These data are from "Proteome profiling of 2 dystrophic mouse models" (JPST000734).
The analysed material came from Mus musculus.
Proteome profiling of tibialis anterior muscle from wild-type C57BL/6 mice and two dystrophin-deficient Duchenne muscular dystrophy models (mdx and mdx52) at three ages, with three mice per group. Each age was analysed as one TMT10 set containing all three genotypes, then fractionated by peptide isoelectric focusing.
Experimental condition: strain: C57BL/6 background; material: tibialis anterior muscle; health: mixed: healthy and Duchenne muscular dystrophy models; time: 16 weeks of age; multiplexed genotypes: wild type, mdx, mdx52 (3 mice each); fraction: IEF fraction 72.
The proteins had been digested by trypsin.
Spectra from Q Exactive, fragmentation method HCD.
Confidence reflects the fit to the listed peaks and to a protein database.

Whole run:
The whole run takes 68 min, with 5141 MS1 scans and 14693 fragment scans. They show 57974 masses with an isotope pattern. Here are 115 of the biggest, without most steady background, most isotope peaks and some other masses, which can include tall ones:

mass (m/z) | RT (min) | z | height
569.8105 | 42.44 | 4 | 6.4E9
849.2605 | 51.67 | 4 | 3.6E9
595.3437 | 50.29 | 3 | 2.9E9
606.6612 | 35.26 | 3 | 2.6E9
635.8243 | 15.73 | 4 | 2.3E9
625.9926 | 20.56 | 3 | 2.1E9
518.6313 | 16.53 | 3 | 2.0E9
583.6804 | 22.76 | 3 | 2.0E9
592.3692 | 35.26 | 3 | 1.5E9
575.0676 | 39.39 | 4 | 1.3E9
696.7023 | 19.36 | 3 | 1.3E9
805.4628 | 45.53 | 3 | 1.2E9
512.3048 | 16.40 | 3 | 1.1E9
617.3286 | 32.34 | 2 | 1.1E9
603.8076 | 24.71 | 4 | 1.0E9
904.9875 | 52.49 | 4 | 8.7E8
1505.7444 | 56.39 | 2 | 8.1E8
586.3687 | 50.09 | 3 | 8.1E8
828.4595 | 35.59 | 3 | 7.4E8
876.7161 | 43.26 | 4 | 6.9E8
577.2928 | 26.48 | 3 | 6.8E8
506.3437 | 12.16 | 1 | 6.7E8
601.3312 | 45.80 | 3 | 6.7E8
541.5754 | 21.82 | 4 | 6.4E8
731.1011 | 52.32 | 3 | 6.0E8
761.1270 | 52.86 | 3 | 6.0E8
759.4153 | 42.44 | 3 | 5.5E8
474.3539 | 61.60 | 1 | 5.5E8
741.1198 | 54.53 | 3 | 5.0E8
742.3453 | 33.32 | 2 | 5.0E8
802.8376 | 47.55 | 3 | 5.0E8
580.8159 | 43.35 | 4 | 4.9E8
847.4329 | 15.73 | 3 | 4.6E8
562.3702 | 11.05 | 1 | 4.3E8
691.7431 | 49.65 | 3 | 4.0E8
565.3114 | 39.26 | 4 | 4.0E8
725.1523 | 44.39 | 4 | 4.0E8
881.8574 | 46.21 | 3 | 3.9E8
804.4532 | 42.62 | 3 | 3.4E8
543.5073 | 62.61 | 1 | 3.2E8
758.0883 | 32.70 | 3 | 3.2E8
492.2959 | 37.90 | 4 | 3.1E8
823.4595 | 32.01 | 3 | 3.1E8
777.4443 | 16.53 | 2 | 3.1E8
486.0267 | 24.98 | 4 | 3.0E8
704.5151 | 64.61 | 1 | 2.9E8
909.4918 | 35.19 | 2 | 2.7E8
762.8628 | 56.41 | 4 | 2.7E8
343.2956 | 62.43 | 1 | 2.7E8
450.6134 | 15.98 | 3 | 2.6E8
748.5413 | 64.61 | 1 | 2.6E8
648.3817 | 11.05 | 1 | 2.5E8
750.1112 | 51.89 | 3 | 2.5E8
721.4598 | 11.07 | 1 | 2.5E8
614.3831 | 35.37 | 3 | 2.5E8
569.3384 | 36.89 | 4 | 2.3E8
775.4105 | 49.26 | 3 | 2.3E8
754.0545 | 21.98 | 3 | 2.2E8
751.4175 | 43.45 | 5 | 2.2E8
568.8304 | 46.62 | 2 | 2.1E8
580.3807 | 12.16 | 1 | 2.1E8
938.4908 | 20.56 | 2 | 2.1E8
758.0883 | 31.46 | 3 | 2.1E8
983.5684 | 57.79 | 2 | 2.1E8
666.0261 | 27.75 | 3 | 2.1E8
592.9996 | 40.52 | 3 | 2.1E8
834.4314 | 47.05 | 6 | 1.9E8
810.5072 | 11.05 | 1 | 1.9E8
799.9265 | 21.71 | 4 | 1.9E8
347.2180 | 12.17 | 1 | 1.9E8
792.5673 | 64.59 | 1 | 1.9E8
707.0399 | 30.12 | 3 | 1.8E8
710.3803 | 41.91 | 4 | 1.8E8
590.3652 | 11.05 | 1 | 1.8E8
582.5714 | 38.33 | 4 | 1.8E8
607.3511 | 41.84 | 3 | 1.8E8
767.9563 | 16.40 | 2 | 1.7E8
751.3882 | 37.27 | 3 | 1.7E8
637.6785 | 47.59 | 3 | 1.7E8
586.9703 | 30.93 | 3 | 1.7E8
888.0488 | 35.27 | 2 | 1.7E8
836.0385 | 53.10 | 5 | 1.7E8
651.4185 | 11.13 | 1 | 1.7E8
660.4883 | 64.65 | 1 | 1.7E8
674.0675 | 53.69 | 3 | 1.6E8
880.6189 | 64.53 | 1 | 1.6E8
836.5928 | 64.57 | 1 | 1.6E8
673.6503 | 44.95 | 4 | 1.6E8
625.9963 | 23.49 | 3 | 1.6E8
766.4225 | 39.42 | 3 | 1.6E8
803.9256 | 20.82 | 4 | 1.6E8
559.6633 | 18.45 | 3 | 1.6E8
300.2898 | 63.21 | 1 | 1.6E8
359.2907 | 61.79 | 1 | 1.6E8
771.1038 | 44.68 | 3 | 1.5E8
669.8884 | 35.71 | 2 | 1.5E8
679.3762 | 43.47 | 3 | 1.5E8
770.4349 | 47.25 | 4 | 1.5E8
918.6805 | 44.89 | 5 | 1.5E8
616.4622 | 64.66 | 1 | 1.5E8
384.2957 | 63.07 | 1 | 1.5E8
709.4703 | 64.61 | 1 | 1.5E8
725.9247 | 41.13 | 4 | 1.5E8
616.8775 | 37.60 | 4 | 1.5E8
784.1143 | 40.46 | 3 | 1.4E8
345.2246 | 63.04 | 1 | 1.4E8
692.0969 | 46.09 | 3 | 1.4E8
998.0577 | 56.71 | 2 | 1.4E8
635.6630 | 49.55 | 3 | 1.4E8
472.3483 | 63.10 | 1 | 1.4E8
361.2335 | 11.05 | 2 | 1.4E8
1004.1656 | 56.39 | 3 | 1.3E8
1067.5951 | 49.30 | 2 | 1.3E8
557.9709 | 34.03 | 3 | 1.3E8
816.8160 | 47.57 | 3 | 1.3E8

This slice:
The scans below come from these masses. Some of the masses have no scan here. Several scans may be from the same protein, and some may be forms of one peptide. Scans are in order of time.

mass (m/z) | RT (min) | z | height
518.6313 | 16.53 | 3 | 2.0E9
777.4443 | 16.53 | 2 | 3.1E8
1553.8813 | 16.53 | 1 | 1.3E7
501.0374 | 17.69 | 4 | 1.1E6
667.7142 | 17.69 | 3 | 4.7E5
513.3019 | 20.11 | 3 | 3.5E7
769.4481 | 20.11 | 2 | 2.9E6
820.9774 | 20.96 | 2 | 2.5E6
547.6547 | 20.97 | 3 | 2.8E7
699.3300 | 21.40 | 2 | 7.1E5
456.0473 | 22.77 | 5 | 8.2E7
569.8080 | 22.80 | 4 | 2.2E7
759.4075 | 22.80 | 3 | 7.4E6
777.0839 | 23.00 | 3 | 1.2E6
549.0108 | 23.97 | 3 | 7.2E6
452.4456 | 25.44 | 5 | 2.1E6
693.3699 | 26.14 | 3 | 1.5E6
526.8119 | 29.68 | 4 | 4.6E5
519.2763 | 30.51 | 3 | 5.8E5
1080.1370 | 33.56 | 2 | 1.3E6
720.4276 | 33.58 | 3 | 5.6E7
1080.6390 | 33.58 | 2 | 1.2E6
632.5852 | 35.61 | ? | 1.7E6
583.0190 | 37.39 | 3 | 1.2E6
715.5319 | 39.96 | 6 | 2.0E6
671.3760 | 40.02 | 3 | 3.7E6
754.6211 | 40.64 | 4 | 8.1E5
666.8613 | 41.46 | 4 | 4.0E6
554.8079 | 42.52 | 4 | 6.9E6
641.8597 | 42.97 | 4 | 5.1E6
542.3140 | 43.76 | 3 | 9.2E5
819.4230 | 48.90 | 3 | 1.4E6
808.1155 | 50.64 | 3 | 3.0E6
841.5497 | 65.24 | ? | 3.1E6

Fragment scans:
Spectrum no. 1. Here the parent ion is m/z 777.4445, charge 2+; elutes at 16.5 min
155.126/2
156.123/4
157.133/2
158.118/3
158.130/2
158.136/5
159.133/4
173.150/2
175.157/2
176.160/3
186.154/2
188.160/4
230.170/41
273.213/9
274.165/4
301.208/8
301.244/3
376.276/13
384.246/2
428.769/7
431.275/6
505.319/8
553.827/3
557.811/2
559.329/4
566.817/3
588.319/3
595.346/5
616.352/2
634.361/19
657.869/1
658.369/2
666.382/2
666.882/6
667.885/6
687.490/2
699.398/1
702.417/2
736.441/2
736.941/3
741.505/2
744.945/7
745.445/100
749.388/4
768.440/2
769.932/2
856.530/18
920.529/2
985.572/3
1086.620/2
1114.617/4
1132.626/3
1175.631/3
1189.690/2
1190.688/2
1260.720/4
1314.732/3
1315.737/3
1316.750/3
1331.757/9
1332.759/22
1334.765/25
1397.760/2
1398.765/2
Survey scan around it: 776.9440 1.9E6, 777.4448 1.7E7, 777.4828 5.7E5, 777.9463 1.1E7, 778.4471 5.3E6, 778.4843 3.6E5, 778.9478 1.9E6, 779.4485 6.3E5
Peptide: [TMT6plex]-AM[Oxidation]K[TMT6plex]DEEK[TMT6plex]
How sure: confident
From: Tropomyosin beta chain (Tpm2, P58774) (or a close relative)
Peak identities: 376.276 is y1; 505.319 is y2; 634.361 is y3; 749.388 is y4; 553.827 is y5 2+; 301.208 is b1; 920.529 is b4; 616.352 is y3-H2O; 1189.690 is y6-CH4SO; 384.246 is b2-CH4SO; 741.505 is b3-CH4SO; 856.530 is b4-CH4SO; 985.572 is b5-CH4SO; 1114.617 is b6-CH4SO; 273.213 is a1; 745.445 is p-CH4SO 2+; 768.440 is p-H2O 2+; 230.170 is tag ion; 1190.688 is y6-CH4SO M+1

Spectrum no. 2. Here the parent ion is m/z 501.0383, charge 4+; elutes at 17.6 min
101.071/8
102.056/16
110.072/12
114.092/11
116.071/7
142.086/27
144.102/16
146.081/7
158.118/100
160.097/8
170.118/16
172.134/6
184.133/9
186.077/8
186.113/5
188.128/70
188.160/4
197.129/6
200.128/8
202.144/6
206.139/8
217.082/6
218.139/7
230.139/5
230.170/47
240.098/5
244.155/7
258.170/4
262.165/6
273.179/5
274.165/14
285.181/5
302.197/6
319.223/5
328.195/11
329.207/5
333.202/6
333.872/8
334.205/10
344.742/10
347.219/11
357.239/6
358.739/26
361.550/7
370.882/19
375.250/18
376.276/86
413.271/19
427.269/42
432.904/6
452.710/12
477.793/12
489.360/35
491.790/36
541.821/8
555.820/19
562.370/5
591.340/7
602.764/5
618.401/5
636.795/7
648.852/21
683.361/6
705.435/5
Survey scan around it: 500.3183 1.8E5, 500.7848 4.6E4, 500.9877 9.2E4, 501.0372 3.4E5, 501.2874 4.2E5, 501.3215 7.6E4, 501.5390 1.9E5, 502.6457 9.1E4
Peptide: [TMT6plex]-K[TMT6plex]EHEQADSEIK[TMT6plex]
How sure: confident
From: Thyroid hormone receptor interactor 11 (Trip11, B2RY51)
Peak identities: 376.276 is y1; 489.360 is y2; 618.401 is y3; 705.435 is y4; 358.739 is b2 2+; 427.269 is b3 2+; 285.181 is b3 3+; 491.790 is b4 2+; 328.195 is b4 3+; 555.820 is b5 2+; 370.882 is b5 3+; 591.340 is b6 2+; 648.852 is b7 2+; 432.904 is b7 3+; 683.361 is b8-H2O 2+; 101.071 is Imm-Q; 102.056 is Imm-E; 110.072 is Imm-H; 230.170 is tag ion

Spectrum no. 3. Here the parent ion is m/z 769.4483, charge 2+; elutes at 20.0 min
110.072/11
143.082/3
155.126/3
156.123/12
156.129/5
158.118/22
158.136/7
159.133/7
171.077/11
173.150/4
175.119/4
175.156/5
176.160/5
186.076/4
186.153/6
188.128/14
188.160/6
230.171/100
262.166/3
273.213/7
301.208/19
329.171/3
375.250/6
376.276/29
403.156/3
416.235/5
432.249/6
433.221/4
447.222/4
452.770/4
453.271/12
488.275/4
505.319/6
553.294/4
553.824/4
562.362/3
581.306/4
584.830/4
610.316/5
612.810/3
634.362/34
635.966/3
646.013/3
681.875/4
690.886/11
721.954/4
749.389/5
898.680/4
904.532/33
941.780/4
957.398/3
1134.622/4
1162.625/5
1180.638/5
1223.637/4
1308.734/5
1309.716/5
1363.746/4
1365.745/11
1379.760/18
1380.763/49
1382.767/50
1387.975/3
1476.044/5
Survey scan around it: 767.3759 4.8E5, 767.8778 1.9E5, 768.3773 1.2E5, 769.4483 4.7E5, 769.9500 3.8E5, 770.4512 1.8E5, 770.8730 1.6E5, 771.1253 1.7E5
Compared with scan 1, this peptide measures about 15.99 Da lighter. The peaks in common include that scan's b1, y1, y2, y3, y4 and y5 2+. Moved by the same mass: scan 1's b4 to 904.532.
Peptide: [TMT6plex]-AMK[TMT6plex]DEEK[TMT6plex]
How sure: confident
From: Tropomyosin beta chain (Tpm2, P58774) (or a close relative)
Peak identities: 376.276 is y1; 505.319 is y2; 634.362 is y3; 749.389 is y4; 553.824 is y5 2+; 301.208 is b1; 432.249 is b2; 904.532 is b4; 452.770 is b4 2+; 1162.625 is b6; 273.213 is a1; 1134.622 is a6; 230.171 is tag ion

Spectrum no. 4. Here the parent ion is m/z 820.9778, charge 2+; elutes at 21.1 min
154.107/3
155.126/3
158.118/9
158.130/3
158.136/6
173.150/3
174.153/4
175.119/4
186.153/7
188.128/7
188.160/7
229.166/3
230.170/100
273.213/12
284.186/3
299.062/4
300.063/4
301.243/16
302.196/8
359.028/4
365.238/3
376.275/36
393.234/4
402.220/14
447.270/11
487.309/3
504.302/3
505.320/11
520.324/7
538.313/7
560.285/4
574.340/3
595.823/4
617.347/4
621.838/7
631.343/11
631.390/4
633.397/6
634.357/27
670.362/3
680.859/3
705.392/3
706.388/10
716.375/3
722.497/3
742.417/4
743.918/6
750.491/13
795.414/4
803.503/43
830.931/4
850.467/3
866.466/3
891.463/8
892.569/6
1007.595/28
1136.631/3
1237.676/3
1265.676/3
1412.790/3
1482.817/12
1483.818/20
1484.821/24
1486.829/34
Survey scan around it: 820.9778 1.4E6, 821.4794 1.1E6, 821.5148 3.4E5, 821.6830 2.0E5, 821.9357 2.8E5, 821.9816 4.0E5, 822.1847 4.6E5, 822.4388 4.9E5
Peptide: [TMT6plex]-YK[TMT6plex]AADEEK[TMT6plex]
How sure: confident
From: Haloacid dehalogenase-like hydrolase domain-containing protein 2 (Hdhd2, Q3UGR5)
Peak identities: 376.275 is y1; 505.320 is y2; 634.357 is y3; 891.463 is y6; 393.234 is b1; 750.491 is b2; 892.569 is b4; 1007.595 is b5; 504.302 is b5 2+; 1136.631 is b6; 1265.676 is b7; 487.309 is y2-H2O; 365.238 is a1; 722.497 is a2; 1237.676 is a7; 230.170 is tag ion

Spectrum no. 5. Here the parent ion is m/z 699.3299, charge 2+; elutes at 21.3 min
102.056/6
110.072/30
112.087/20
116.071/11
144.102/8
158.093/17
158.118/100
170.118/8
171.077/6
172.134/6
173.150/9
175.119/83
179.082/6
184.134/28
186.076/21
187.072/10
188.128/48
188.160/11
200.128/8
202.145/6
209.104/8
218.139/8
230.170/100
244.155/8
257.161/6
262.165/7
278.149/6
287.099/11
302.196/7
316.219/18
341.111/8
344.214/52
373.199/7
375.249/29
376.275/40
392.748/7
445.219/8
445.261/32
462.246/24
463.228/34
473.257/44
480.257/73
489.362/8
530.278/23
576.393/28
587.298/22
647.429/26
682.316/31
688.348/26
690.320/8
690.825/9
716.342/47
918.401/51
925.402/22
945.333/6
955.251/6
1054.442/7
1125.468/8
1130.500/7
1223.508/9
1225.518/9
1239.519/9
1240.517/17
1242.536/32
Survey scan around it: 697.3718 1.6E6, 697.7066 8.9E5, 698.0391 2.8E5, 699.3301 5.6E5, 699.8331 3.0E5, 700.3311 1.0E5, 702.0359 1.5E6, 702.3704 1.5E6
Peptide: no reliable match

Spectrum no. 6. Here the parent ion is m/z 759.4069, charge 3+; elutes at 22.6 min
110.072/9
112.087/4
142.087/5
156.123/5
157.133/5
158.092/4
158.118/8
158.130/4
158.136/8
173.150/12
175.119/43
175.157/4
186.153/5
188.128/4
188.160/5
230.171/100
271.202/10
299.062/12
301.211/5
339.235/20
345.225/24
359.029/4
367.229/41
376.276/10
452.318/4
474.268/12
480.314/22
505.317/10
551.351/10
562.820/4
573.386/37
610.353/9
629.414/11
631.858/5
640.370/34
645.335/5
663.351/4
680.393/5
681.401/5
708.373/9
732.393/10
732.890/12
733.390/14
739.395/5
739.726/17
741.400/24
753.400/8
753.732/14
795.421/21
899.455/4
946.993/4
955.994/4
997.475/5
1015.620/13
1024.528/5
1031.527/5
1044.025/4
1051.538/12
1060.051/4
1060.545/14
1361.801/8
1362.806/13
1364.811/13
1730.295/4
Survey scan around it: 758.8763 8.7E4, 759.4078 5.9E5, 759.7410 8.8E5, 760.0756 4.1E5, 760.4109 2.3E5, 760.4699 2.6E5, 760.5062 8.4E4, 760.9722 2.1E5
Peptide: [TMT6plex]-HIAEDSDRK[TMT6plex]YEEVAR
How sure: confident
From: Tropomyosin beta chain (Tpm2, P58774)
Peak identities: 175.119 is y1; 345.225 is y3; 474.268 is y4; 640.370 is y8 2+; 741.400 is y10 2+; 367.229 is b1; 480.314 is b2; 551.351 is b3; 680.393 is b4; 795.421 is b5; 997.475 is b7; 158.092 is y1-NH3; 631.858 is y8-NH3 2+; 732.393 is y10-H2O 2+; 732.890 is y10-NH3 2+; 339.235 is a1; 452.318 is a2; 753.400 is p-H2O 3+; 753.732 is p-NH3 3+; 110.072 is Imm-H; 112.087 is Imm-R-NH3; 230.171 is tag ion; 733.390 is y10-NH3 2+ M+1

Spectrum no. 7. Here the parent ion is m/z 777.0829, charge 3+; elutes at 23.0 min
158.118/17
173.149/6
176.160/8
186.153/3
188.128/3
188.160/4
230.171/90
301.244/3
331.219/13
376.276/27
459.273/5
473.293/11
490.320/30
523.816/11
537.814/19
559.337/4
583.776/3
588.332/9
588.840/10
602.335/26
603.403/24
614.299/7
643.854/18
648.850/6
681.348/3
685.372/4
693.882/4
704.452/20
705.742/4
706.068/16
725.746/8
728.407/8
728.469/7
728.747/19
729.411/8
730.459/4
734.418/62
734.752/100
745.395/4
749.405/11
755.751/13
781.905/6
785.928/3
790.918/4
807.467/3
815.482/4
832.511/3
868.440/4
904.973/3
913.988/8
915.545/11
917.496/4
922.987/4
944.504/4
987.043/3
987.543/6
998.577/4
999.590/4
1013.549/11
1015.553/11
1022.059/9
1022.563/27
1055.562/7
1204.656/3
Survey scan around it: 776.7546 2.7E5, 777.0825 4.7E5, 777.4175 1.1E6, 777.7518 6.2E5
Peptide: [TMT6plex]-TQEK[TMT6plex]EEM[Oxidation]M[Oxidation]QTLNK[TMT6plex]
How sure: confident
From: Disheveled-associated activator of morphogenesis 1 (Daam1, Q8BPM0)
Peak identities: 376.276 is y1; 490.320 is y2; 603.403 is y3; 704.452 is y4; 832.511 is y5; 331.219 is b1; 459.273 is b2; 473.293 is b4 2+; 537.814 is b5 2+; 602.335 is b6 2+; 815.482 is y5-NH3; 915.545 is y6-CH4SO; 755.751 is p-CH4SO 3+; 745.395 is internal EK[TMT6plex]EE; 230.171 is tag ion

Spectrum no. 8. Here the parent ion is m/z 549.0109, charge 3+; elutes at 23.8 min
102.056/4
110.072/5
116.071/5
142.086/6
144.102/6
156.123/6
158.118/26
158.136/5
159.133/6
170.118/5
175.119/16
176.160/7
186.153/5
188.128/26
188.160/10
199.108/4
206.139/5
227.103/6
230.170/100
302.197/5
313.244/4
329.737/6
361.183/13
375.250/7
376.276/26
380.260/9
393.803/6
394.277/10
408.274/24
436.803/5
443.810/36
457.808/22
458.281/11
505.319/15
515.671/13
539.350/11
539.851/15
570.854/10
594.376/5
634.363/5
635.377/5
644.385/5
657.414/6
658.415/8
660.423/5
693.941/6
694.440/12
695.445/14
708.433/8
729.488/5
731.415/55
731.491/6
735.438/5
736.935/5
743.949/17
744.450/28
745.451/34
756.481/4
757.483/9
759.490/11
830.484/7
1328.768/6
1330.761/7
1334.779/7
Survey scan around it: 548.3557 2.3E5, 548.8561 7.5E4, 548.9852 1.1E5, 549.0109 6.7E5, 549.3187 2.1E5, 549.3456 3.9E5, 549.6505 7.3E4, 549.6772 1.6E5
Peptide: [TMT6plex]-EVK[TMT6plex]VEPEK[TMT6plex]
How sure: possible
Alternatives: [TMT6plex]-EVK[TMT6plex]VPEEK[TMT6plex], unlikely
Two adjacent residues could be the other way round.
From: Ensconsin (Map7, O88735), if the peptide is right
Peak identities, assuming the first: 376.276 is y1; 505.319 is y2; 731.415 is y4; 830.484 is y5; 594.376 is y6 2+; 458.281 is b2; 408.274 is b3 2+; 457.808 is b4 2+; 570.854 is b6 2+; 635.377 is b7 2+; 102.056 is Imm-E; 230.170 is tag ion

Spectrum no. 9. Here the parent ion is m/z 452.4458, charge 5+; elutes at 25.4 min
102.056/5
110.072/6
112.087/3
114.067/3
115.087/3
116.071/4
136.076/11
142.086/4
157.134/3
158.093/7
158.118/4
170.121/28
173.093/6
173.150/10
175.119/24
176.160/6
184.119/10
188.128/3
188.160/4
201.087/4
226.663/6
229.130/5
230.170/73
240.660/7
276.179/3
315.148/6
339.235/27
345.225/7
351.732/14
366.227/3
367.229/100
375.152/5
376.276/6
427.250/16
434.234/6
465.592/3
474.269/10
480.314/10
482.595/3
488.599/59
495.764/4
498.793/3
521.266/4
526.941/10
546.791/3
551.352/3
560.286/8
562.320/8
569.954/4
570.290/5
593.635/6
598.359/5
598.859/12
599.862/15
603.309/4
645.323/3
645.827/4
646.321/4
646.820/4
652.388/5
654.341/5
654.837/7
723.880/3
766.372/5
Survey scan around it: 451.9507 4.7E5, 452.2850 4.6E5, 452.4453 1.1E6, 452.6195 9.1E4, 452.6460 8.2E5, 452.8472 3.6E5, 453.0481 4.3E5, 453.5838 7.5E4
Peptide: [TMT6plex]-HIAED[Dehydrated]SDRK[TMT6plex]YEEVAR
How sure: unlikely
Alternatives: [TMT6plex]-HIAEDSD[Dehydrated]RK[TMT6plex]YEEVAR, unlikely; [TMT6plex]-HIAEDS[Dehydrated]DRK[TMT6plex]YEEVAR, unlikely; [TMT6plex]-HIAE[Dehydrated]DSDRK[TMT6plex]YEEVAR, unlikely
Same sequence; the site is what is uncertain.
From: Tropomyosin beta chain (Tpm2, P58774)
Peak identities, assuming the first: 175.119 is y1; 345.225 is y3; 474.269 is y4; 603.309 is y5; 766.372 is y6; 562.320 is y7 2+; 427.250 is y8 3+; 465.592 is y9 3+; 526.941 is y11 3+; 569.954 is y12 3+; 593.635 is y13 3+; 367.229 is b1; 184.119 is b1 2+; 480.314 is b2; 240.660 is b2 2+; 551.352 is b3; 276.179 is b3 2+; 158.093 is y1-NH3; 229.130 is y2-NH3; 339.235 is a1; 173.093 is internal AE-CO; 201.087 is internal AE; 102.056 is Imm-E; 110.072 is Imm-H; 112.087 is Imm-R-NH3; 136.076 is Imm-Y; 230.170 is tag ion; 570.290 is y12 3+ M+1

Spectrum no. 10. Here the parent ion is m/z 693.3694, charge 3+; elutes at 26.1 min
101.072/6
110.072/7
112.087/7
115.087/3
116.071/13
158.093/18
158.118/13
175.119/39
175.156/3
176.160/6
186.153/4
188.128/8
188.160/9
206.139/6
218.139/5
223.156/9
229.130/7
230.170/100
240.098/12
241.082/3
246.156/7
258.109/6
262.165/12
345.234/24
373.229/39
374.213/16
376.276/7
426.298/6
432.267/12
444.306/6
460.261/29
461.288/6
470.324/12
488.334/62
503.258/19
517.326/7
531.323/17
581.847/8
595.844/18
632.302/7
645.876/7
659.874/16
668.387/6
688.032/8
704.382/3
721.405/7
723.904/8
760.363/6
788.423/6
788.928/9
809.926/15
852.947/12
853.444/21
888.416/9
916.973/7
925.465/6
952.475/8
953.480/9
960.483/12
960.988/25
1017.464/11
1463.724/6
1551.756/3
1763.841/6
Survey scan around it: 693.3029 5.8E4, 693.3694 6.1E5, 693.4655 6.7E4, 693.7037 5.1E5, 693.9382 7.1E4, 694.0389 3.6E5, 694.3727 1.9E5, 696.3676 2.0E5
Peptide: [TMT6plex]-E[Methyl]SPFK[TMT6plex]EQQEEQAR
How sure: probable
From: Laminin subunit beta-1 (Lamb1, P02469)
Peak identities: 175.119 is y1; 246.156 is y2; 374.213 is y3; 503.258 is y4; 632.302 is y5; 760.363 is y6; 888.416 is y7; 1017.464 is y8; 809.926 is y11 2+; 853.444 is y12 2+; 373.229 is b1; 460.261 is b2; 704.382 is b4; 531.323 is b5 2+; 595.844 is b6 2+; 659.874 is b7 2+; 723.904 is b8 2+; 788.423 is b9 2+; 852.947 is b10 2+; 916.973 is b11 2+; 158.093 is y1-NH3; 229.130 is y2-NH3; 345.234 is a1; 432.267 is a2; 240.098 is internal EQ-H2O; 258.109 is internal EQ; 101.072 is Imm-Q; 112.087 is Imm-R-NH3; 230.170 is tag ion; 788.928 is b9 2+ M+1

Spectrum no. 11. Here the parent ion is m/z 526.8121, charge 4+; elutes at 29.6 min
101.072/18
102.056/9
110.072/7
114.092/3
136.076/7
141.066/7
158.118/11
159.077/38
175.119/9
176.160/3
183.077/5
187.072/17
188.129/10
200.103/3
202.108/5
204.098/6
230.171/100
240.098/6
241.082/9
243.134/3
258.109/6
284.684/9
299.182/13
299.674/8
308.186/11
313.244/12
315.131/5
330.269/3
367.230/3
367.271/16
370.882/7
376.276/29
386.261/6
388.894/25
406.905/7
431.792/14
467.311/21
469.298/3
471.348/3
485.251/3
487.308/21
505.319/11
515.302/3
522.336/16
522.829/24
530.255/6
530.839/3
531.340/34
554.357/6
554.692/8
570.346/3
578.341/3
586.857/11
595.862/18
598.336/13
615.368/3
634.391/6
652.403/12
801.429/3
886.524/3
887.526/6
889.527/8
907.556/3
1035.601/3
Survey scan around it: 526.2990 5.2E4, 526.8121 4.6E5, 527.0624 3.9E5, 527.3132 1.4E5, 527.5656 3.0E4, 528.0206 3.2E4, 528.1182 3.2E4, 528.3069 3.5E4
Peptide: DAQEK[TMT6plex]LEQAEK[TMT6plex]K[TMT6plex]
How sure: confident
From: Tropomyosin beta chain (Tpm2, P58774)
Peak identities: 376.276 is y1; 367.271 is y2 2+; 431.792 is y3 2+; 467.311 is y4 2+; 531.340 is y5 2+; 595.862 is y6 2+; 652.403 is y7 2+; 554.357 is y8 3+; 187.072 is b2; 315.131 is b3; 801.429 is b5; 522.336 is y5-H2O 2+; 522.829 is y5-NH3 2+; 586.857 is y6-H2O 2+; 159.077 is a2; 615.368 is internal QEK[TMT6plex]; 101.072 is Imm-Q; 102.056 is Imm-E; 230.171 is tag ion; 554.692 is y8 3+ M+1

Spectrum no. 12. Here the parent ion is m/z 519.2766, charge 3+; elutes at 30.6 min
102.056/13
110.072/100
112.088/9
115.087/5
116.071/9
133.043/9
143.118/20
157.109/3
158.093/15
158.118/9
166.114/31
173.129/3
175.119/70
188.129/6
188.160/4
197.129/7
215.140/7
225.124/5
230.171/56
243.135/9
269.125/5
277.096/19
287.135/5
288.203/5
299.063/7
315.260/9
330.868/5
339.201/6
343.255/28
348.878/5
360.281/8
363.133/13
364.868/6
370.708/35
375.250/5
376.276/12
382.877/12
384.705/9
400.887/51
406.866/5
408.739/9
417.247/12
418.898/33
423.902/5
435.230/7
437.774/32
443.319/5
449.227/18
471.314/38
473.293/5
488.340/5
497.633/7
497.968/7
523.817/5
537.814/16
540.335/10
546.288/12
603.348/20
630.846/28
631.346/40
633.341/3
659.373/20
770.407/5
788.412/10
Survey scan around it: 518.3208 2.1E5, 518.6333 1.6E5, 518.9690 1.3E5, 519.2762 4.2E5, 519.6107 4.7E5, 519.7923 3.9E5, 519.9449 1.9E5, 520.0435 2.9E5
Peptide: [TMT6plex]-LQC[Carbamidomethyl]HEIELER
How sure: confident
From: Rho GTPase-activating protein 42 (Arhgap42, B2RQE8)
Peak identities: 175.119 is y1; 417.247 is y3; 546.288 is y4; 659.373 is y5; 788.412 is y6; 343.255 is b1; 471.314 is b2; 631.346 is b3; 384.705 is b4 2+; 449.227 is b5 2+; 157.109 is y1-H2O; 158.093 is y1-NH3; 287.135 is y2-NH3; 770.407 is y6-H2O; 315.260 is a1; 443.319 is a2; 603.348 is a3; 215.140 is internal EI-CO; 225.124 is internal EI-H2O; 243.135 is internal EI; 102.056 is Imm-E; 110.072 is Imm-H; 112.088 is Imm-R-NH3; 133.043 is Imm-C(cam); 230.171 is tag ion

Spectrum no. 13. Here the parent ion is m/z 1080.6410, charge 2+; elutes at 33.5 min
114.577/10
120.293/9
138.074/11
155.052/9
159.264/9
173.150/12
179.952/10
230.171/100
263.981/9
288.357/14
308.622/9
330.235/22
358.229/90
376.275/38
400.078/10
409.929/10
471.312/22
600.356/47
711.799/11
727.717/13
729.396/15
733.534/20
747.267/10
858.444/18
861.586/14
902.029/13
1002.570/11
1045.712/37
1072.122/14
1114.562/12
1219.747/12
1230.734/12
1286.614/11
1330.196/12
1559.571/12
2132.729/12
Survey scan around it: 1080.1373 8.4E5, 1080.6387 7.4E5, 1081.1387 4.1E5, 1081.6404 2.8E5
Peptide: [TMT6plex]-QLEEEQQALQK[TMT6plex]K[TMT6plex] at M+1
How sure: confident
From: Tropomyosin beta chain (Tpm2, P58774)
Peak identities: 376.275 is y1; 733.534 is y2; 861.586 is y3; 1045.712 is y5; 358.229 is b1; 471.312 is b2; 600.356 is b3; 729.396 is b4; 858.444 is b5; 1114.562 is b7; 330.235 is a1; 230.171 is tag ion

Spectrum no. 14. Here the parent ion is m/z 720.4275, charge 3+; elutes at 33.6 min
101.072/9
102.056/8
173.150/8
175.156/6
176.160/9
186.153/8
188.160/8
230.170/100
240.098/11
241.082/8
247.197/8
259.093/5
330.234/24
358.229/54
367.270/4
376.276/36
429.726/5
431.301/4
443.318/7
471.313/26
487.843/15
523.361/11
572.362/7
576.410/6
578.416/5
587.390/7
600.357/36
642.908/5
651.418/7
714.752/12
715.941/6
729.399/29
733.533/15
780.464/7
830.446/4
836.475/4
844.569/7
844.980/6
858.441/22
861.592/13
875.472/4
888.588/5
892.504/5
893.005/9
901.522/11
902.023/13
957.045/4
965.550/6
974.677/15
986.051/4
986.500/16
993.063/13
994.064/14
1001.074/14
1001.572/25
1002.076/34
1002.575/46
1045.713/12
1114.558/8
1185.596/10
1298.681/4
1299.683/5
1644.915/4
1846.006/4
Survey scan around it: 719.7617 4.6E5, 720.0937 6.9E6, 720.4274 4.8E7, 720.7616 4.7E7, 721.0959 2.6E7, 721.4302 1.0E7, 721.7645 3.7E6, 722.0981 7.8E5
Peptide: [TMT6plex]-QLEEEQQALQK[TMT6plex]K[TMT6plex]
How sure: confident
From: Tropomyosin beta chain (Tpm2, P58774)
Peak identities: 376.276 is y1; 733.533 is y2; 367.270 is y2 2+; 861.592 is y3; 431.301 is y3 2+; 974.677 is y4; 487.843 is y4 2+; 1045.713 is y5; 523.361 is y5 2+; 587.390 is y6 2+; 651.418 is y7 2+; 715.941 is y8 2+; 780.464 is y9 2+; 844.980 is y10 2+; 901.522 is y11 2+; 358.229 is b1; 471.313 is b2; 600.357 is b3; 729.399 is b4; 858.441 is b5; 986.500 is b6; 1114.558 is b7; 1185.596 is b8; 1298.681 is b9; 892.504 is b11 2+; 844.569 is y3-NH3; 642.908 is y7-NH3 2+; 836.475 is y10-NH3 2+; 893.005 is y11-NH3 2+; 330.234 is a1; 443.318 is a2; 572.362 is a3; 830.446 is a5; 714.752 is p-NH3 3+; 241.082 is internal EE-H2O; 259.093 is internal EE; 101.072 is Imm-Q; 102.056 is Imm-E; 230.170 is tag ion; 902.023 is y11 2+ M+1; 1299.683 is b9 M+1

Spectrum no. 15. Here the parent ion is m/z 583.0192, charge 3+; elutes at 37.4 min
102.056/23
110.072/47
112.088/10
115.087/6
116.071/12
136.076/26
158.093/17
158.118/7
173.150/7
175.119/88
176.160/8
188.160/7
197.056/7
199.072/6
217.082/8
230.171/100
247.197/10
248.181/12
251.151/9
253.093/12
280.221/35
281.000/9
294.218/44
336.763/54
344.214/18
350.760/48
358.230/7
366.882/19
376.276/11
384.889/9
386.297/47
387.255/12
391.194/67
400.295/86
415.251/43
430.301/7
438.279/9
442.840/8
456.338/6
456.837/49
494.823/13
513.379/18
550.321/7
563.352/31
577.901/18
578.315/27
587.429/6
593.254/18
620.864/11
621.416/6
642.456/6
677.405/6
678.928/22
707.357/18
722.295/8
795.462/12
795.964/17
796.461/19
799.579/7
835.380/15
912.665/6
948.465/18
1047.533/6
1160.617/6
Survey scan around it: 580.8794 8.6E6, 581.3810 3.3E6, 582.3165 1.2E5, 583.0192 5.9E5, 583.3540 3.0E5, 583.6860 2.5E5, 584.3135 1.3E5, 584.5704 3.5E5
Peptide: [TMT6plex]-K[TMT6plex]LVIIESDSER
How sure: likely
Peak identities: 175.119 is y1; 391.194 is y3; 593.254 is y5; 722.295 is y6; 835.380 is y7; 948.465 is y8; 1047.533 is y9; 1160.617 is y10; 587.429 is b1; 294.218 is b1 2+; 350.760 is b2 2+; 799.579 is b3; 400.295 is b3 2+; 912.665 is b4; 456.837 is b4 2+; 513.379 is b5 2+; 577.901 is b6 2+; 621.416 is b7 2+; 678.928 is b8 2+; 158.093 is y1-NH3; 199.072 is internal ES-H2O; 217.082 is internal ES; 102.056 is Imm-E; 112.088 is Imm-R-NH3; 230.171 is tag ion

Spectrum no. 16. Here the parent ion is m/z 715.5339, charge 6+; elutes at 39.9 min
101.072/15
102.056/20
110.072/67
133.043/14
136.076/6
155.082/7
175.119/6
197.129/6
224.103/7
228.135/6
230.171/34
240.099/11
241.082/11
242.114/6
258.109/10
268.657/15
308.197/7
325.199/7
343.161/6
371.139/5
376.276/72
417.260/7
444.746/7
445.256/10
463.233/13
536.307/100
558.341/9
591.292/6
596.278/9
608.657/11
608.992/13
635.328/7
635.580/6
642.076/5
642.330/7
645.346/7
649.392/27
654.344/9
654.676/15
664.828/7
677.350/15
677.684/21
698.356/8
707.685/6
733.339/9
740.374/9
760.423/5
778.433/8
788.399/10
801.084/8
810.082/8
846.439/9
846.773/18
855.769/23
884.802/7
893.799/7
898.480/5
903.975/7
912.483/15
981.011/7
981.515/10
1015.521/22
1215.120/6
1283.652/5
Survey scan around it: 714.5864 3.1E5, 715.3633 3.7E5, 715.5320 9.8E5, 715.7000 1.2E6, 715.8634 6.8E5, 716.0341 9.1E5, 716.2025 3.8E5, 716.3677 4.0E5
Peptide: [TMT6plex]-RESEK[TMT6plex]ENYLSEHC[Carbamidomethyl]PPLHIP[Oxidation]GSMSEVQELC[Carbamidomethyl]K[TMT6plex] at M+1
How sure: possible
Alternatives: [TMT6plex]-RESEK[TMT6plex]ENYLSEHC[Carbamidomethyl]PPLHIPGSM[Oxidation]SEVQELC[Carbamidomethyl]K[TMT6plex] at M+1, unlikely
Same sequence; the site is what is uncertain.
From: Troponin I, fast skeletal muscle (Tnni2, P13412), if the peptide is right
Peak identities, assuming the first: 376.276 is y1; 536.307 is y2; 268.657 is y2 2+; 649.392 is y3; 325.199 is y3 2+; 778.433 is y4; 912.483 is b11 2+; 608.657 is b11 3+; 981.011 is b12 2+; 654.344 is b12 3+; 707.685 is b13 3+; 810.082 is b16 3+; 855.769 is b17 3+; 760.423 is y4-H2O; 444.746 is y5-H2O 2+; 903.975 is b11-NH3 2+; 228.135 is internal VQ; 240.099 is internal QE-H2O; 258.109 is internal QE; 308.197 is internal PPL; 445.256 is internal PPLH; 558.341 is internal PPLHI; 101.072 is Imm-Q; 102.056 is Imm-E; 110.072 is Imm-H; 133.043 is Imm-C(cam); 136.076 is Imm-Y; 230.171 is tag ion; 608.992 is b11 3+ M+1; 654.676 is b12 3+ M+1; 981.515 is b12 2+ M+1

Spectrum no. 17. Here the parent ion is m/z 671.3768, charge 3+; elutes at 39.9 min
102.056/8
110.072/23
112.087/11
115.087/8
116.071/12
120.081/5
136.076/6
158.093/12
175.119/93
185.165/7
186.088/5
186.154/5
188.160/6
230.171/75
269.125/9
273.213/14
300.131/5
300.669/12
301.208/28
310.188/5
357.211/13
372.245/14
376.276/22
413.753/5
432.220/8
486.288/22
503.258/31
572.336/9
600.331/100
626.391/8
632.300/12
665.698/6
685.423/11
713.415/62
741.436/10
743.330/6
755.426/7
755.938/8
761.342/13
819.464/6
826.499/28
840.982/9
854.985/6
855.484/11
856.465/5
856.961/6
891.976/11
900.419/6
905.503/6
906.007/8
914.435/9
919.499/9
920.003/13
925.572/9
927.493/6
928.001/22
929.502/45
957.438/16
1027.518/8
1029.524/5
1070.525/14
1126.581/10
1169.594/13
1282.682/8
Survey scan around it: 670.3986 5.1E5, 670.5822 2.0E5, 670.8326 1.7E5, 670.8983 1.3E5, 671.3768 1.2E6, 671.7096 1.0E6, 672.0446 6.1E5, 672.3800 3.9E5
Peptide: [TMT6plex]-AANNLIVLGREEAGAER
How sure: confident
From: Protein unc-45 homolog B (Unc45b, Q8CGY6)
Peak identities: 175.119 is y1; 432.220 is y4; 503.258 is y5; 632.300 is y6; 761.342 is y7; 856.465 is y16 2+; 301.208 is b1; 372.245 is b2; 486.288 is b3; 600.331 is b4; 713.415 is b5; 826.499 is b6; 925.572 is b7; 626.391 is b10 2+; 819.464 is b14 2+; 854.985 is b15 2+; 919.499 is b16 2+; 158.093 is y1-NH3; 743.330 is y7-H2O; 900.419 is y8-NH3; 957.438 is y9-NH3; 1070.525 is y10-NH3; 1169.594 is y11-NH3; 1282.682 is y12-NH3; 273.213 is a1; 572.336 is a4; 685.423 is a5; 665.698 is p-NH3 3+; 186.088 is internal AN; 300.131 is internal ANN; 102.056 is Imm-E; 112.087 is Imm-R-NH3; 230.171 is tag ion; 855.484 is b15 2+ M+1; 856.961 is y16 2+ M+1; 920.003 is b16 2+ M+1

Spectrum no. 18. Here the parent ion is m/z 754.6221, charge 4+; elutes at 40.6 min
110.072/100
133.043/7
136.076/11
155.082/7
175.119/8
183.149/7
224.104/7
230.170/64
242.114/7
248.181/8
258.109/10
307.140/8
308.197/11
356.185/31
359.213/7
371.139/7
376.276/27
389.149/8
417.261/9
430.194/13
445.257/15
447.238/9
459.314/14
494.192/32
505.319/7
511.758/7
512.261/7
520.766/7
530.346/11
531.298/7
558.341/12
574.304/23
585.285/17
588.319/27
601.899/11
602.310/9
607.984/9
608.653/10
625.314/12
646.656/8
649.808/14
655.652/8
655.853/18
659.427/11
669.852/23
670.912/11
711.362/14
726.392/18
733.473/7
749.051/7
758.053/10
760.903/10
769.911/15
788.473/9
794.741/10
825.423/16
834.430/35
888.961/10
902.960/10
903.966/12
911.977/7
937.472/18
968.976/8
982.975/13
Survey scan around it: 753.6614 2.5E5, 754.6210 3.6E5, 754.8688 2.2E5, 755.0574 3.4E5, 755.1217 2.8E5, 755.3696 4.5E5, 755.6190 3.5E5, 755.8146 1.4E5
Peptide: [TMT6plex]-ESEK[TMT6plex]ENYLSEHC[Carbamidomethyl]PPLHIP[Oxidation]GSMS
How sure: likely
Alternatives: [TMT6plex]-ESEK[TMT6plex]ENYLSEHC[Carbamidomethyl]PPLHIPGSM[Oxidation]S, unlikely
Same sequence; the site is what is uncertain.
From: Troponin I, fast skeletal muscle (Tnni2, P13412)
Peak identities, assuming the first: 494.192 is y5; 359.213 is b1; 531.298 is b5 2+; 588.319 is b6 2+; 669.852 is b7 2+; 726.392 is b8 2+; 769.911 is b9 2+; 834.430 is b10 2+; 902.960 is b11 2+; 602.310 is b11 3+; 982.975 is b12 2+; 655.652 is b12 3+; 758.053 is b15 3+; 760.903 is b9-H2O 2+; 825.423 is b10-H2O 2+; 258.109 is internal P[Oxidation]GS; 308.197 is internal PPL; 389.149 is internal P[Oxidation]GSM; 445.257 is internal PPLH; 558.341 is internal PPLHI; 110.072 is Imm-H; 133.043 is Imm-C(cam); 136.076 is Imm-Y; 230.170 is tag ion

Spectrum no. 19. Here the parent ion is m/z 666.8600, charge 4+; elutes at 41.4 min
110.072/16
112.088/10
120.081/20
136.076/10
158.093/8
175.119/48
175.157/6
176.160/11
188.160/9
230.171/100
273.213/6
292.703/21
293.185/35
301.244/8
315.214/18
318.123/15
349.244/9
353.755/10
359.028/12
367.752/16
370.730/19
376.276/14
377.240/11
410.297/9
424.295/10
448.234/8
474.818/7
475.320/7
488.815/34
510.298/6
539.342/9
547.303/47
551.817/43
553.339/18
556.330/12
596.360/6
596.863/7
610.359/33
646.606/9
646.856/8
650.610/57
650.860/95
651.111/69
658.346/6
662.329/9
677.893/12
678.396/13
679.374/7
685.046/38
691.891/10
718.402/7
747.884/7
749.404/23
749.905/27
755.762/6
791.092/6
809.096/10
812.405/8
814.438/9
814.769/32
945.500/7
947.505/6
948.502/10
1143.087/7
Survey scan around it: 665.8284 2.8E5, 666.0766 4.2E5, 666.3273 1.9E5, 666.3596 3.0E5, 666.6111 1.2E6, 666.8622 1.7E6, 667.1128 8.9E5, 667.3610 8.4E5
Peptide: [TMT6plex]-FK[TMT6plex]LEENYDM[Oxidation]K[TMT6plex]DVLC[Carbamidomethyl]R at M+1
How sure: confident
From: NK13 (Serpinb6b, O08804)
Peak identities: 175.119 is y1; 448.234 is y3; 547.303 is y4; 662.329 is y5; 510.298 is y6 2+; 377.240 is b1; 367.752 is b2 2+; 424.295 is b3 2+; 488.815 is b4 2+; 553.339 is b5 2+; 610.359 is b6 2+; 691.891 is b7 2+; 749.404 is b8 2+; 158.093 is y1-NH3; 318.123 is y2-NH3; 349.244 is a1; 650.610 is p-CH4SO 4+; 112.088 is Imm-R-NH3; 120.081 is Imm-F; 136.076 is Imm-Y; 230.171 is tag ion; 650.860 is p-CH4SO 4+ M+1; 651.111 is p-CH4SO 4+ M+2; 749.905 is b8 2+ M+1

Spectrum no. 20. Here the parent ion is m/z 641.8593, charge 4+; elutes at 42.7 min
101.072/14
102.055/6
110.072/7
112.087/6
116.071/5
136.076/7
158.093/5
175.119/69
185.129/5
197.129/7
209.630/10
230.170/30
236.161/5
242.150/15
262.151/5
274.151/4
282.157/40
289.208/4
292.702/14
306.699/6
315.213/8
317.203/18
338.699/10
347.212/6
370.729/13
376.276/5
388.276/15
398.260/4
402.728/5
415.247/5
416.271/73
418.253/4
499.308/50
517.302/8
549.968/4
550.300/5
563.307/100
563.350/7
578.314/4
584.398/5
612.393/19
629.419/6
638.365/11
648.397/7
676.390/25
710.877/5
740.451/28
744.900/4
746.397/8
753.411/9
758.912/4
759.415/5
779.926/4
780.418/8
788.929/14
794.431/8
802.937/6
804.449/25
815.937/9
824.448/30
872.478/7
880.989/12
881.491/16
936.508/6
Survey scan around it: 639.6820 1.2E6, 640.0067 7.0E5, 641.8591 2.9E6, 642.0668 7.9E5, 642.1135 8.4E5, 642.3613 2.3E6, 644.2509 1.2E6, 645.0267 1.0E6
Peptide: [TMT6plex]-SVM[Oxidation]LQIAATELEK[TMT6plex]EESRR
How sure: confident
From: Troponin I, fast skeletal muscle (Tnni2, P13412)
Peak identities: 175.119 is y1; 418.253 is y3; 209.630 is y3 2+; 274.151 is y4 2+; 517.302 is y6 2+; 638.365 is y8 2+; 753.411 is y10 2+; 788.929 is y11 2+; 824.448 is y12 2+; 549.968 is y12 3+; 880.989 is y13 2+; 317.203 is b1; 416.271 is b2; 563.307 is b3; 676.390 is b4; 804.449 is b5; 158.093 is y1-NH3; 744.900 is y10-NH3 2+; 779.926 is y11-H2O 2+; 780.418 is y11-NH3 2+; 815.937 is y12-NH3 2+; 872.478 is y13-NH3 2+; 936.508 is y14-NH3 2+; 398.260 is b2-H2O; 499.308 is b3-CH4SO; 612.393 is b4-CH4SO; 740.451 is b5-CH4SO; 289.208 is a1; 388.276 is a2; 648.397 is a4; 185.129 is internal IA; 242.150 is internal LQ; 101.072 is Imm-Q; 102.055 is Imm-E; 112.087 is Imm-R-NH3; 230.170 is tag ion; 550.300 is y12 3+ M+1; 881.491 is y13 2+ M+1

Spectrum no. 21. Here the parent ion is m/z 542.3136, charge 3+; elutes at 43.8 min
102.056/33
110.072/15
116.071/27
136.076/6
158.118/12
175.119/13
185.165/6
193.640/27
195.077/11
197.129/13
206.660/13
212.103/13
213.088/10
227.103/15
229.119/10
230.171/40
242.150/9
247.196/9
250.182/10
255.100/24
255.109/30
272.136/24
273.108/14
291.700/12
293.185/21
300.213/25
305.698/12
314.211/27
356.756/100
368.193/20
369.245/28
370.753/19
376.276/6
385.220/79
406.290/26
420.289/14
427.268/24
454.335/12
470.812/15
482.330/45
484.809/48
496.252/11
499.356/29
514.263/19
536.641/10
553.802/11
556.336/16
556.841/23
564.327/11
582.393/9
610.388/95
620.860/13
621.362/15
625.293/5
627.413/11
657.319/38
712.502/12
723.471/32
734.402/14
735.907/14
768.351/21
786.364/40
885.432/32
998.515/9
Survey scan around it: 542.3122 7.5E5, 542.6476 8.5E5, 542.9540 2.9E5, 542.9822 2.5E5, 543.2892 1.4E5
Peptide: [TMT6plex]-RIQLLEEELD[Dehydrated]R
How sure: probable
From: Tropomyosin alpha-4 chain (Tpm4, Q6IRU2)
Peak identities: 175.119 is y1; 272.136 is y2; 385.220 is y3; 514.263 is y4; 885.432 is y7; 998.515 is y8; 193.640 is b1 2+; 499.356 is b2; 250.182 is b2 2+; 627.413 is b3; 314.211 is b3 2+; 370.753 is b4 2+; 556.336 is b7 2+; 620.860 is b8 2+; 255.109 is y2-NH3; 368.193 is y3-NH3; 496.252 is y4-H2O; 625.293 is y5-H2O; 482.330 is b2-NH3; 610.388 is b3-NH3; 305.698 is b3-NH3 2+; 723.471 is b4-NH3; 536.641 is p-NH3 3+; 242.150 is internal IQ; 102.056 is Imm-E; 230.171 is tag ion; 621.362 is b8 2+ M+1

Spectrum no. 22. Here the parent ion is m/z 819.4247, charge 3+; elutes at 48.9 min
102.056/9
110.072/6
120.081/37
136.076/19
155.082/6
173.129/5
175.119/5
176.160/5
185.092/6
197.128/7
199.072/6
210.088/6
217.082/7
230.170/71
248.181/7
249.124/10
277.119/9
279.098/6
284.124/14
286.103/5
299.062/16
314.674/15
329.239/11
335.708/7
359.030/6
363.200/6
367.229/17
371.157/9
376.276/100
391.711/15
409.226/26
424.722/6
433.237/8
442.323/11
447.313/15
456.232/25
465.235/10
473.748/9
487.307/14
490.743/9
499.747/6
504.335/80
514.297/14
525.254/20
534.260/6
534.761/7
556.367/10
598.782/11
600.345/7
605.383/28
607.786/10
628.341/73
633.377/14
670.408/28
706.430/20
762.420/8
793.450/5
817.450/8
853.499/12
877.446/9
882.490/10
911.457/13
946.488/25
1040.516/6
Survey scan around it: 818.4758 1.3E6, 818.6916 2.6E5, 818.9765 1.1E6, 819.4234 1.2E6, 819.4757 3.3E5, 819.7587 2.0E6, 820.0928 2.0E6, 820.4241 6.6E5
Peptide: [TMT6plex]-HFNPGESSEIFEFTTQK[TMT6plex]
How sure: confident
From: Voltage-dependent calcium channel gamma-1 subunit (Cacng1, O70578)
Peak identities: 376.276 is y1; 504.335 is y2; 605.383 is y3; 706.430 is y4; 853.499 is y5; 367.229 is b1; 514.297 is b2; 628.341 is b3; 314.674 is b3 2+; 363.200 is b4 2+; 391.711 is b5 2+; 911.457 is b6; 456.232 is b6 2+; 499.747 is b7 2+; 607.786 is b9 2+; 487.307 is y2-NH3; 490.743 is b7-H2O 2+; 534.260 is b8-H2O 2+; 598.782 is b9-H2O 2+; 600.345 is a3; 155.082 is internal PG; 199.072 is internal ES-H2O; 217.082 is internal ES; 249.124 is internal FT; 277.119 is internal FE; 284.124 is internal PGE; 371.157 is internal PGES; 102.056 is Imm-E; 110.072 is Imm-H; 120.081 is Imm-F; 230.170 is tag ion; 534.761 is b8-H2O 2+ M+1

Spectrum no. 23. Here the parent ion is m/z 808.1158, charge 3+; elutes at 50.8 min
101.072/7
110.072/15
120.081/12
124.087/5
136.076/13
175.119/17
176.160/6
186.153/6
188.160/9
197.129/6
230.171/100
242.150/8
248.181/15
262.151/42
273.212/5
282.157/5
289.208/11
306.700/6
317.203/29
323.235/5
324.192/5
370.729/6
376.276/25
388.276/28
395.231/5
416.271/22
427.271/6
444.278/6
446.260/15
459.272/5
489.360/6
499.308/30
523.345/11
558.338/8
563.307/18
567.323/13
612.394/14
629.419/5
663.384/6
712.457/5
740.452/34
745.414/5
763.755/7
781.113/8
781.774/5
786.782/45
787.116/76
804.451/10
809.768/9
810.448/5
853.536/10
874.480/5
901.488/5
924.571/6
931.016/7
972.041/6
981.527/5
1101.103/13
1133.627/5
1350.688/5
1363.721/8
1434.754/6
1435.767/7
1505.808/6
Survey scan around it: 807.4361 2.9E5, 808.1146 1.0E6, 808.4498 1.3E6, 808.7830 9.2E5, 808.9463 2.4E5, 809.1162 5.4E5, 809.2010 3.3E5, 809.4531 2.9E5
Peptide: [TMT6plex]-SVM[Oxidation]LQIAATELEK[TMT6plex]E[Methyl]ESR
How sure: possible
Alternatives: [TMT6plex]-SVM[Oxidation]LQIAATELEK[TMT6plex]EE[Methyl]SR, possible; [TMT6plex]-SVM[Oxidation]LQIAATELE[Methyl]K[TMT6plex]EESR, unlikely
Same sequence; the site is what is uncertain.
From: Troponin I, fast skeletal muscle (Tnni2, P13412)
Peak identities, assuming the first: 175.119 is y1; 262.151 is y2; 446.260 is y5 2+; 567.323 is y7 2+; 1363.721 is y9; 1434.754 is y10; 1505.808 is y11; 317.203 is b1; 416.271 is b2; 563.307 is b3; 804.451 is b5; 874.480 is y5-NH3; 499.308 is b3-CH4SO; 612.394 is b4-CH4SO; 740.452 is b5-CH4SO; 853.536 is b6-CH4SO; 924.571 is b7-CH4SO; 289.208 is a1; 388.276 is a2; 786.782 is p-CH4SO 3+; 101.072 is Imm-Q; 230.171 is tag ion; 787.116 is p-CH4SO 3+ M+1; 1435.767 is y10 M+1

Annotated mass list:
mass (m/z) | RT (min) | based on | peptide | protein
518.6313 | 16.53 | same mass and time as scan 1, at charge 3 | [TMT6plex]-AM[Oxidation]K[TMT6plex]DEEK[TMT6plex] | Tpm2 (or a close relative)
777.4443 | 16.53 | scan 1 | [TMT6plex]-AM[Oxidation]K[TMT6plex]DEEK[TMT6plex] | Tpm2 (or a close relative)
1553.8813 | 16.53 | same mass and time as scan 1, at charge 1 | [TMT6plex]-AM[Oxidation]K[TMT6plex]DEEK[TMT6plex] | Tpm2 (or a close relative)
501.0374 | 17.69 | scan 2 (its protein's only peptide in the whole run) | [TMT6plex]-K[TMT6plex]EHEQADSEIK[TMT6plex] | Trip11 (rests on one peptide)
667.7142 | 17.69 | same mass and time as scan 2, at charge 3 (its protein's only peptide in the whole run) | [TMT6plex]-K[TMT6plex]EHEQADSEIK[TMT6plex] | Trip11 (rests on one peptide)
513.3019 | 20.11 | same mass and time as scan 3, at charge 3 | [TMT6plex]-AMK[TMT6plex]DEEK[TMT6plex] | Tpm2 (or a close relative)
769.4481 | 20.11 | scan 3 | [TMT6plex]-AMK[TMT6plex]DEEK[TMT6plex] | Tpm2 (or a close relative)
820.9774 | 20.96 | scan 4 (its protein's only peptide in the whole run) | [TMT6plex]-YK[TMT6plex]AADEEK[TMT6plex] | Hdhd2 (rests on one peptide)
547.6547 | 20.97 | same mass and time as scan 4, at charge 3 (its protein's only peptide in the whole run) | [TMT6plex]-YK[TMT6plex]AADEEK[TMT6plex] | Hdhd2 (rests on one peptide)
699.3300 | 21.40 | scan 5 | no label | -
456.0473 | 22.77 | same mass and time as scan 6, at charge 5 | [TMT6plex]-HIAEDSDRK[TMT6plex]YEEVAR | Tpm2
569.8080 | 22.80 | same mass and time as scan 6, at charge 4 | [TMT6plex]-HIAEDSDRK[TMT6plex]YEEVAR | Tpm2
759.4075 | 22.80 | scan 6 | [TMT6plex]-HIAEDSDRK[TMT6plex]YEEVAR | Tpm2
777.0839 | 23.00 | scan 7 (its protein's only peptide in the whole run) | [TMT6plex]-TQEK[TMT6plex]EEM[Oxidation]M[Oxidation]QTLNK[TMT6plex] | Daam1 (rests on one peptide)
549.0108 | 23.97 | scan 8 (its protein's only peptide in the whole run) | [TMT6plex]-EVK[TMT6plex]VEPEK[TMT6plex] (only a guess) | Map7, if the peptide is right (rests on one peptide)
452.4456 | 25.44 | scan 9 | [TMT6plex]-HIAED[Dehydrated]SDRK[TMT6plex]YEEVAR (site uncertain) | Tpm2
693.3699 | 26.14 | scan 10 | [TMT6plex]-E[Methyl]SPFK[TMT6plex]EQQEEQAR | Lamb1
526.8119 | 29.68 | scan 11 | DAQEK[TMT6plex]LEQAEK[TMT6plex]K[TMT6plex] | Tpm2
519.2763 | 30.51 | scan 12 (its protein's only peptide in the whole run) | [TMT6plex]-LQC[Carbamidomethyl]HEIELER | Arhgap42 (rests on one peptide)
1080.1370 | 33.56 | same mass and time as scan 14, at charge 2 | [TMT6plex]-QLEEEQQALQK[TMT6plex]K[TMT6plex] | Tpm2
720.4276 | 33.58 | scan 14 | [TMT6plex]-QLEEEQQALQK[TMT6plex]K[TMT6plex] | Tpm2
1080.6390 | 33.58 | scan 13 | [TMT6plex]-QLEEEQQALQK[TMT6plex]K[TMT6plex] at M+1 | Tpm2
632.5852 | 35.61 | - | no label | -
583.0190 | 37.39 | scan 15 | [TMT6plex]-K[TMT6plex]LVIIESDSER (uncertain) | -
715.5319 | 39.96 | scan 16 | [TMT6plex]-RESEK[TMT6plex]ENYLSEHC[Carbamidomethyl]PPLHIP[Oxidation]GSMSEVQELC[Carbamidomethyl]K[TMT6plex] at M+1 (uncertain) | Tnni2, if the peptide is right
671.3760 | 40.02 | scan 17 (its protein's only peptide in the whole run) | [TMT6plex]-AANNLIVLGREEAGAER | Unc45b (rests on one peptide)
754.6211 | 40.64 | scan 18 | [TMT6plex]-ESEK[TMT6plex]ENYLSEHC[Carbamidomethyl]PPLHIP[Oxidation]GSMS (site uncertain) | Tnni2
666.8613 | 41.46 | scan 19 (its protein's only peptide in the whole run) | [TMT6plex]-FK[TMT6plex]LEENYDM[Oxidation]K[TMT6plex]DVLC[Carbamidomethyl]R at M+1 | Serpinb6b (rests on one peptide)
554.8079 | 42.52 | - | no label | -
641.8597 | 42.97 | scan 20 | [TMT6plex]-SVM[Oxidation]LQIAATELEK[TMT6plex]EESRR | Tnni2
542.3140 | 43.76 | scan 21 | [TMT6plex]-RIQLLEEELD[Dehydrated]R | Tpm4
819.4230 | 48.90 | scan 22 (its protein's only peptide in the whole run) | [TMT6plex]-HFNPGESSEIFEFTTQK[TMT6plex] | Cacng1 (rests on one peptide)
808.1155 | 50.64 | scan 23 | [TMT6plex]-SVM[Oxidation]LQIAATELEK[TMT6plex]E[Methyl]ESR (site uncertain) | Tnni2
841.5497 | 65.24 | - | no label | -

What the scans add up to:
- Scans 1, 3, 6, 9, 11, 13 and 14: 4 peptides of Tropomyosin beta chain (Tpm2, P58774). These scans cover residues 38-49, 66-77, 134-140 and 153-167 of its 284 residues. 1 of the peptides could also come from a close relative.
- Scans 18, 20 and 23: 3 peptides of Troponin I, fast skeletal muscle (Tnni2, P13412). These scans cover residues 20-59 of its 182 residues. Scan 16 may belong here too.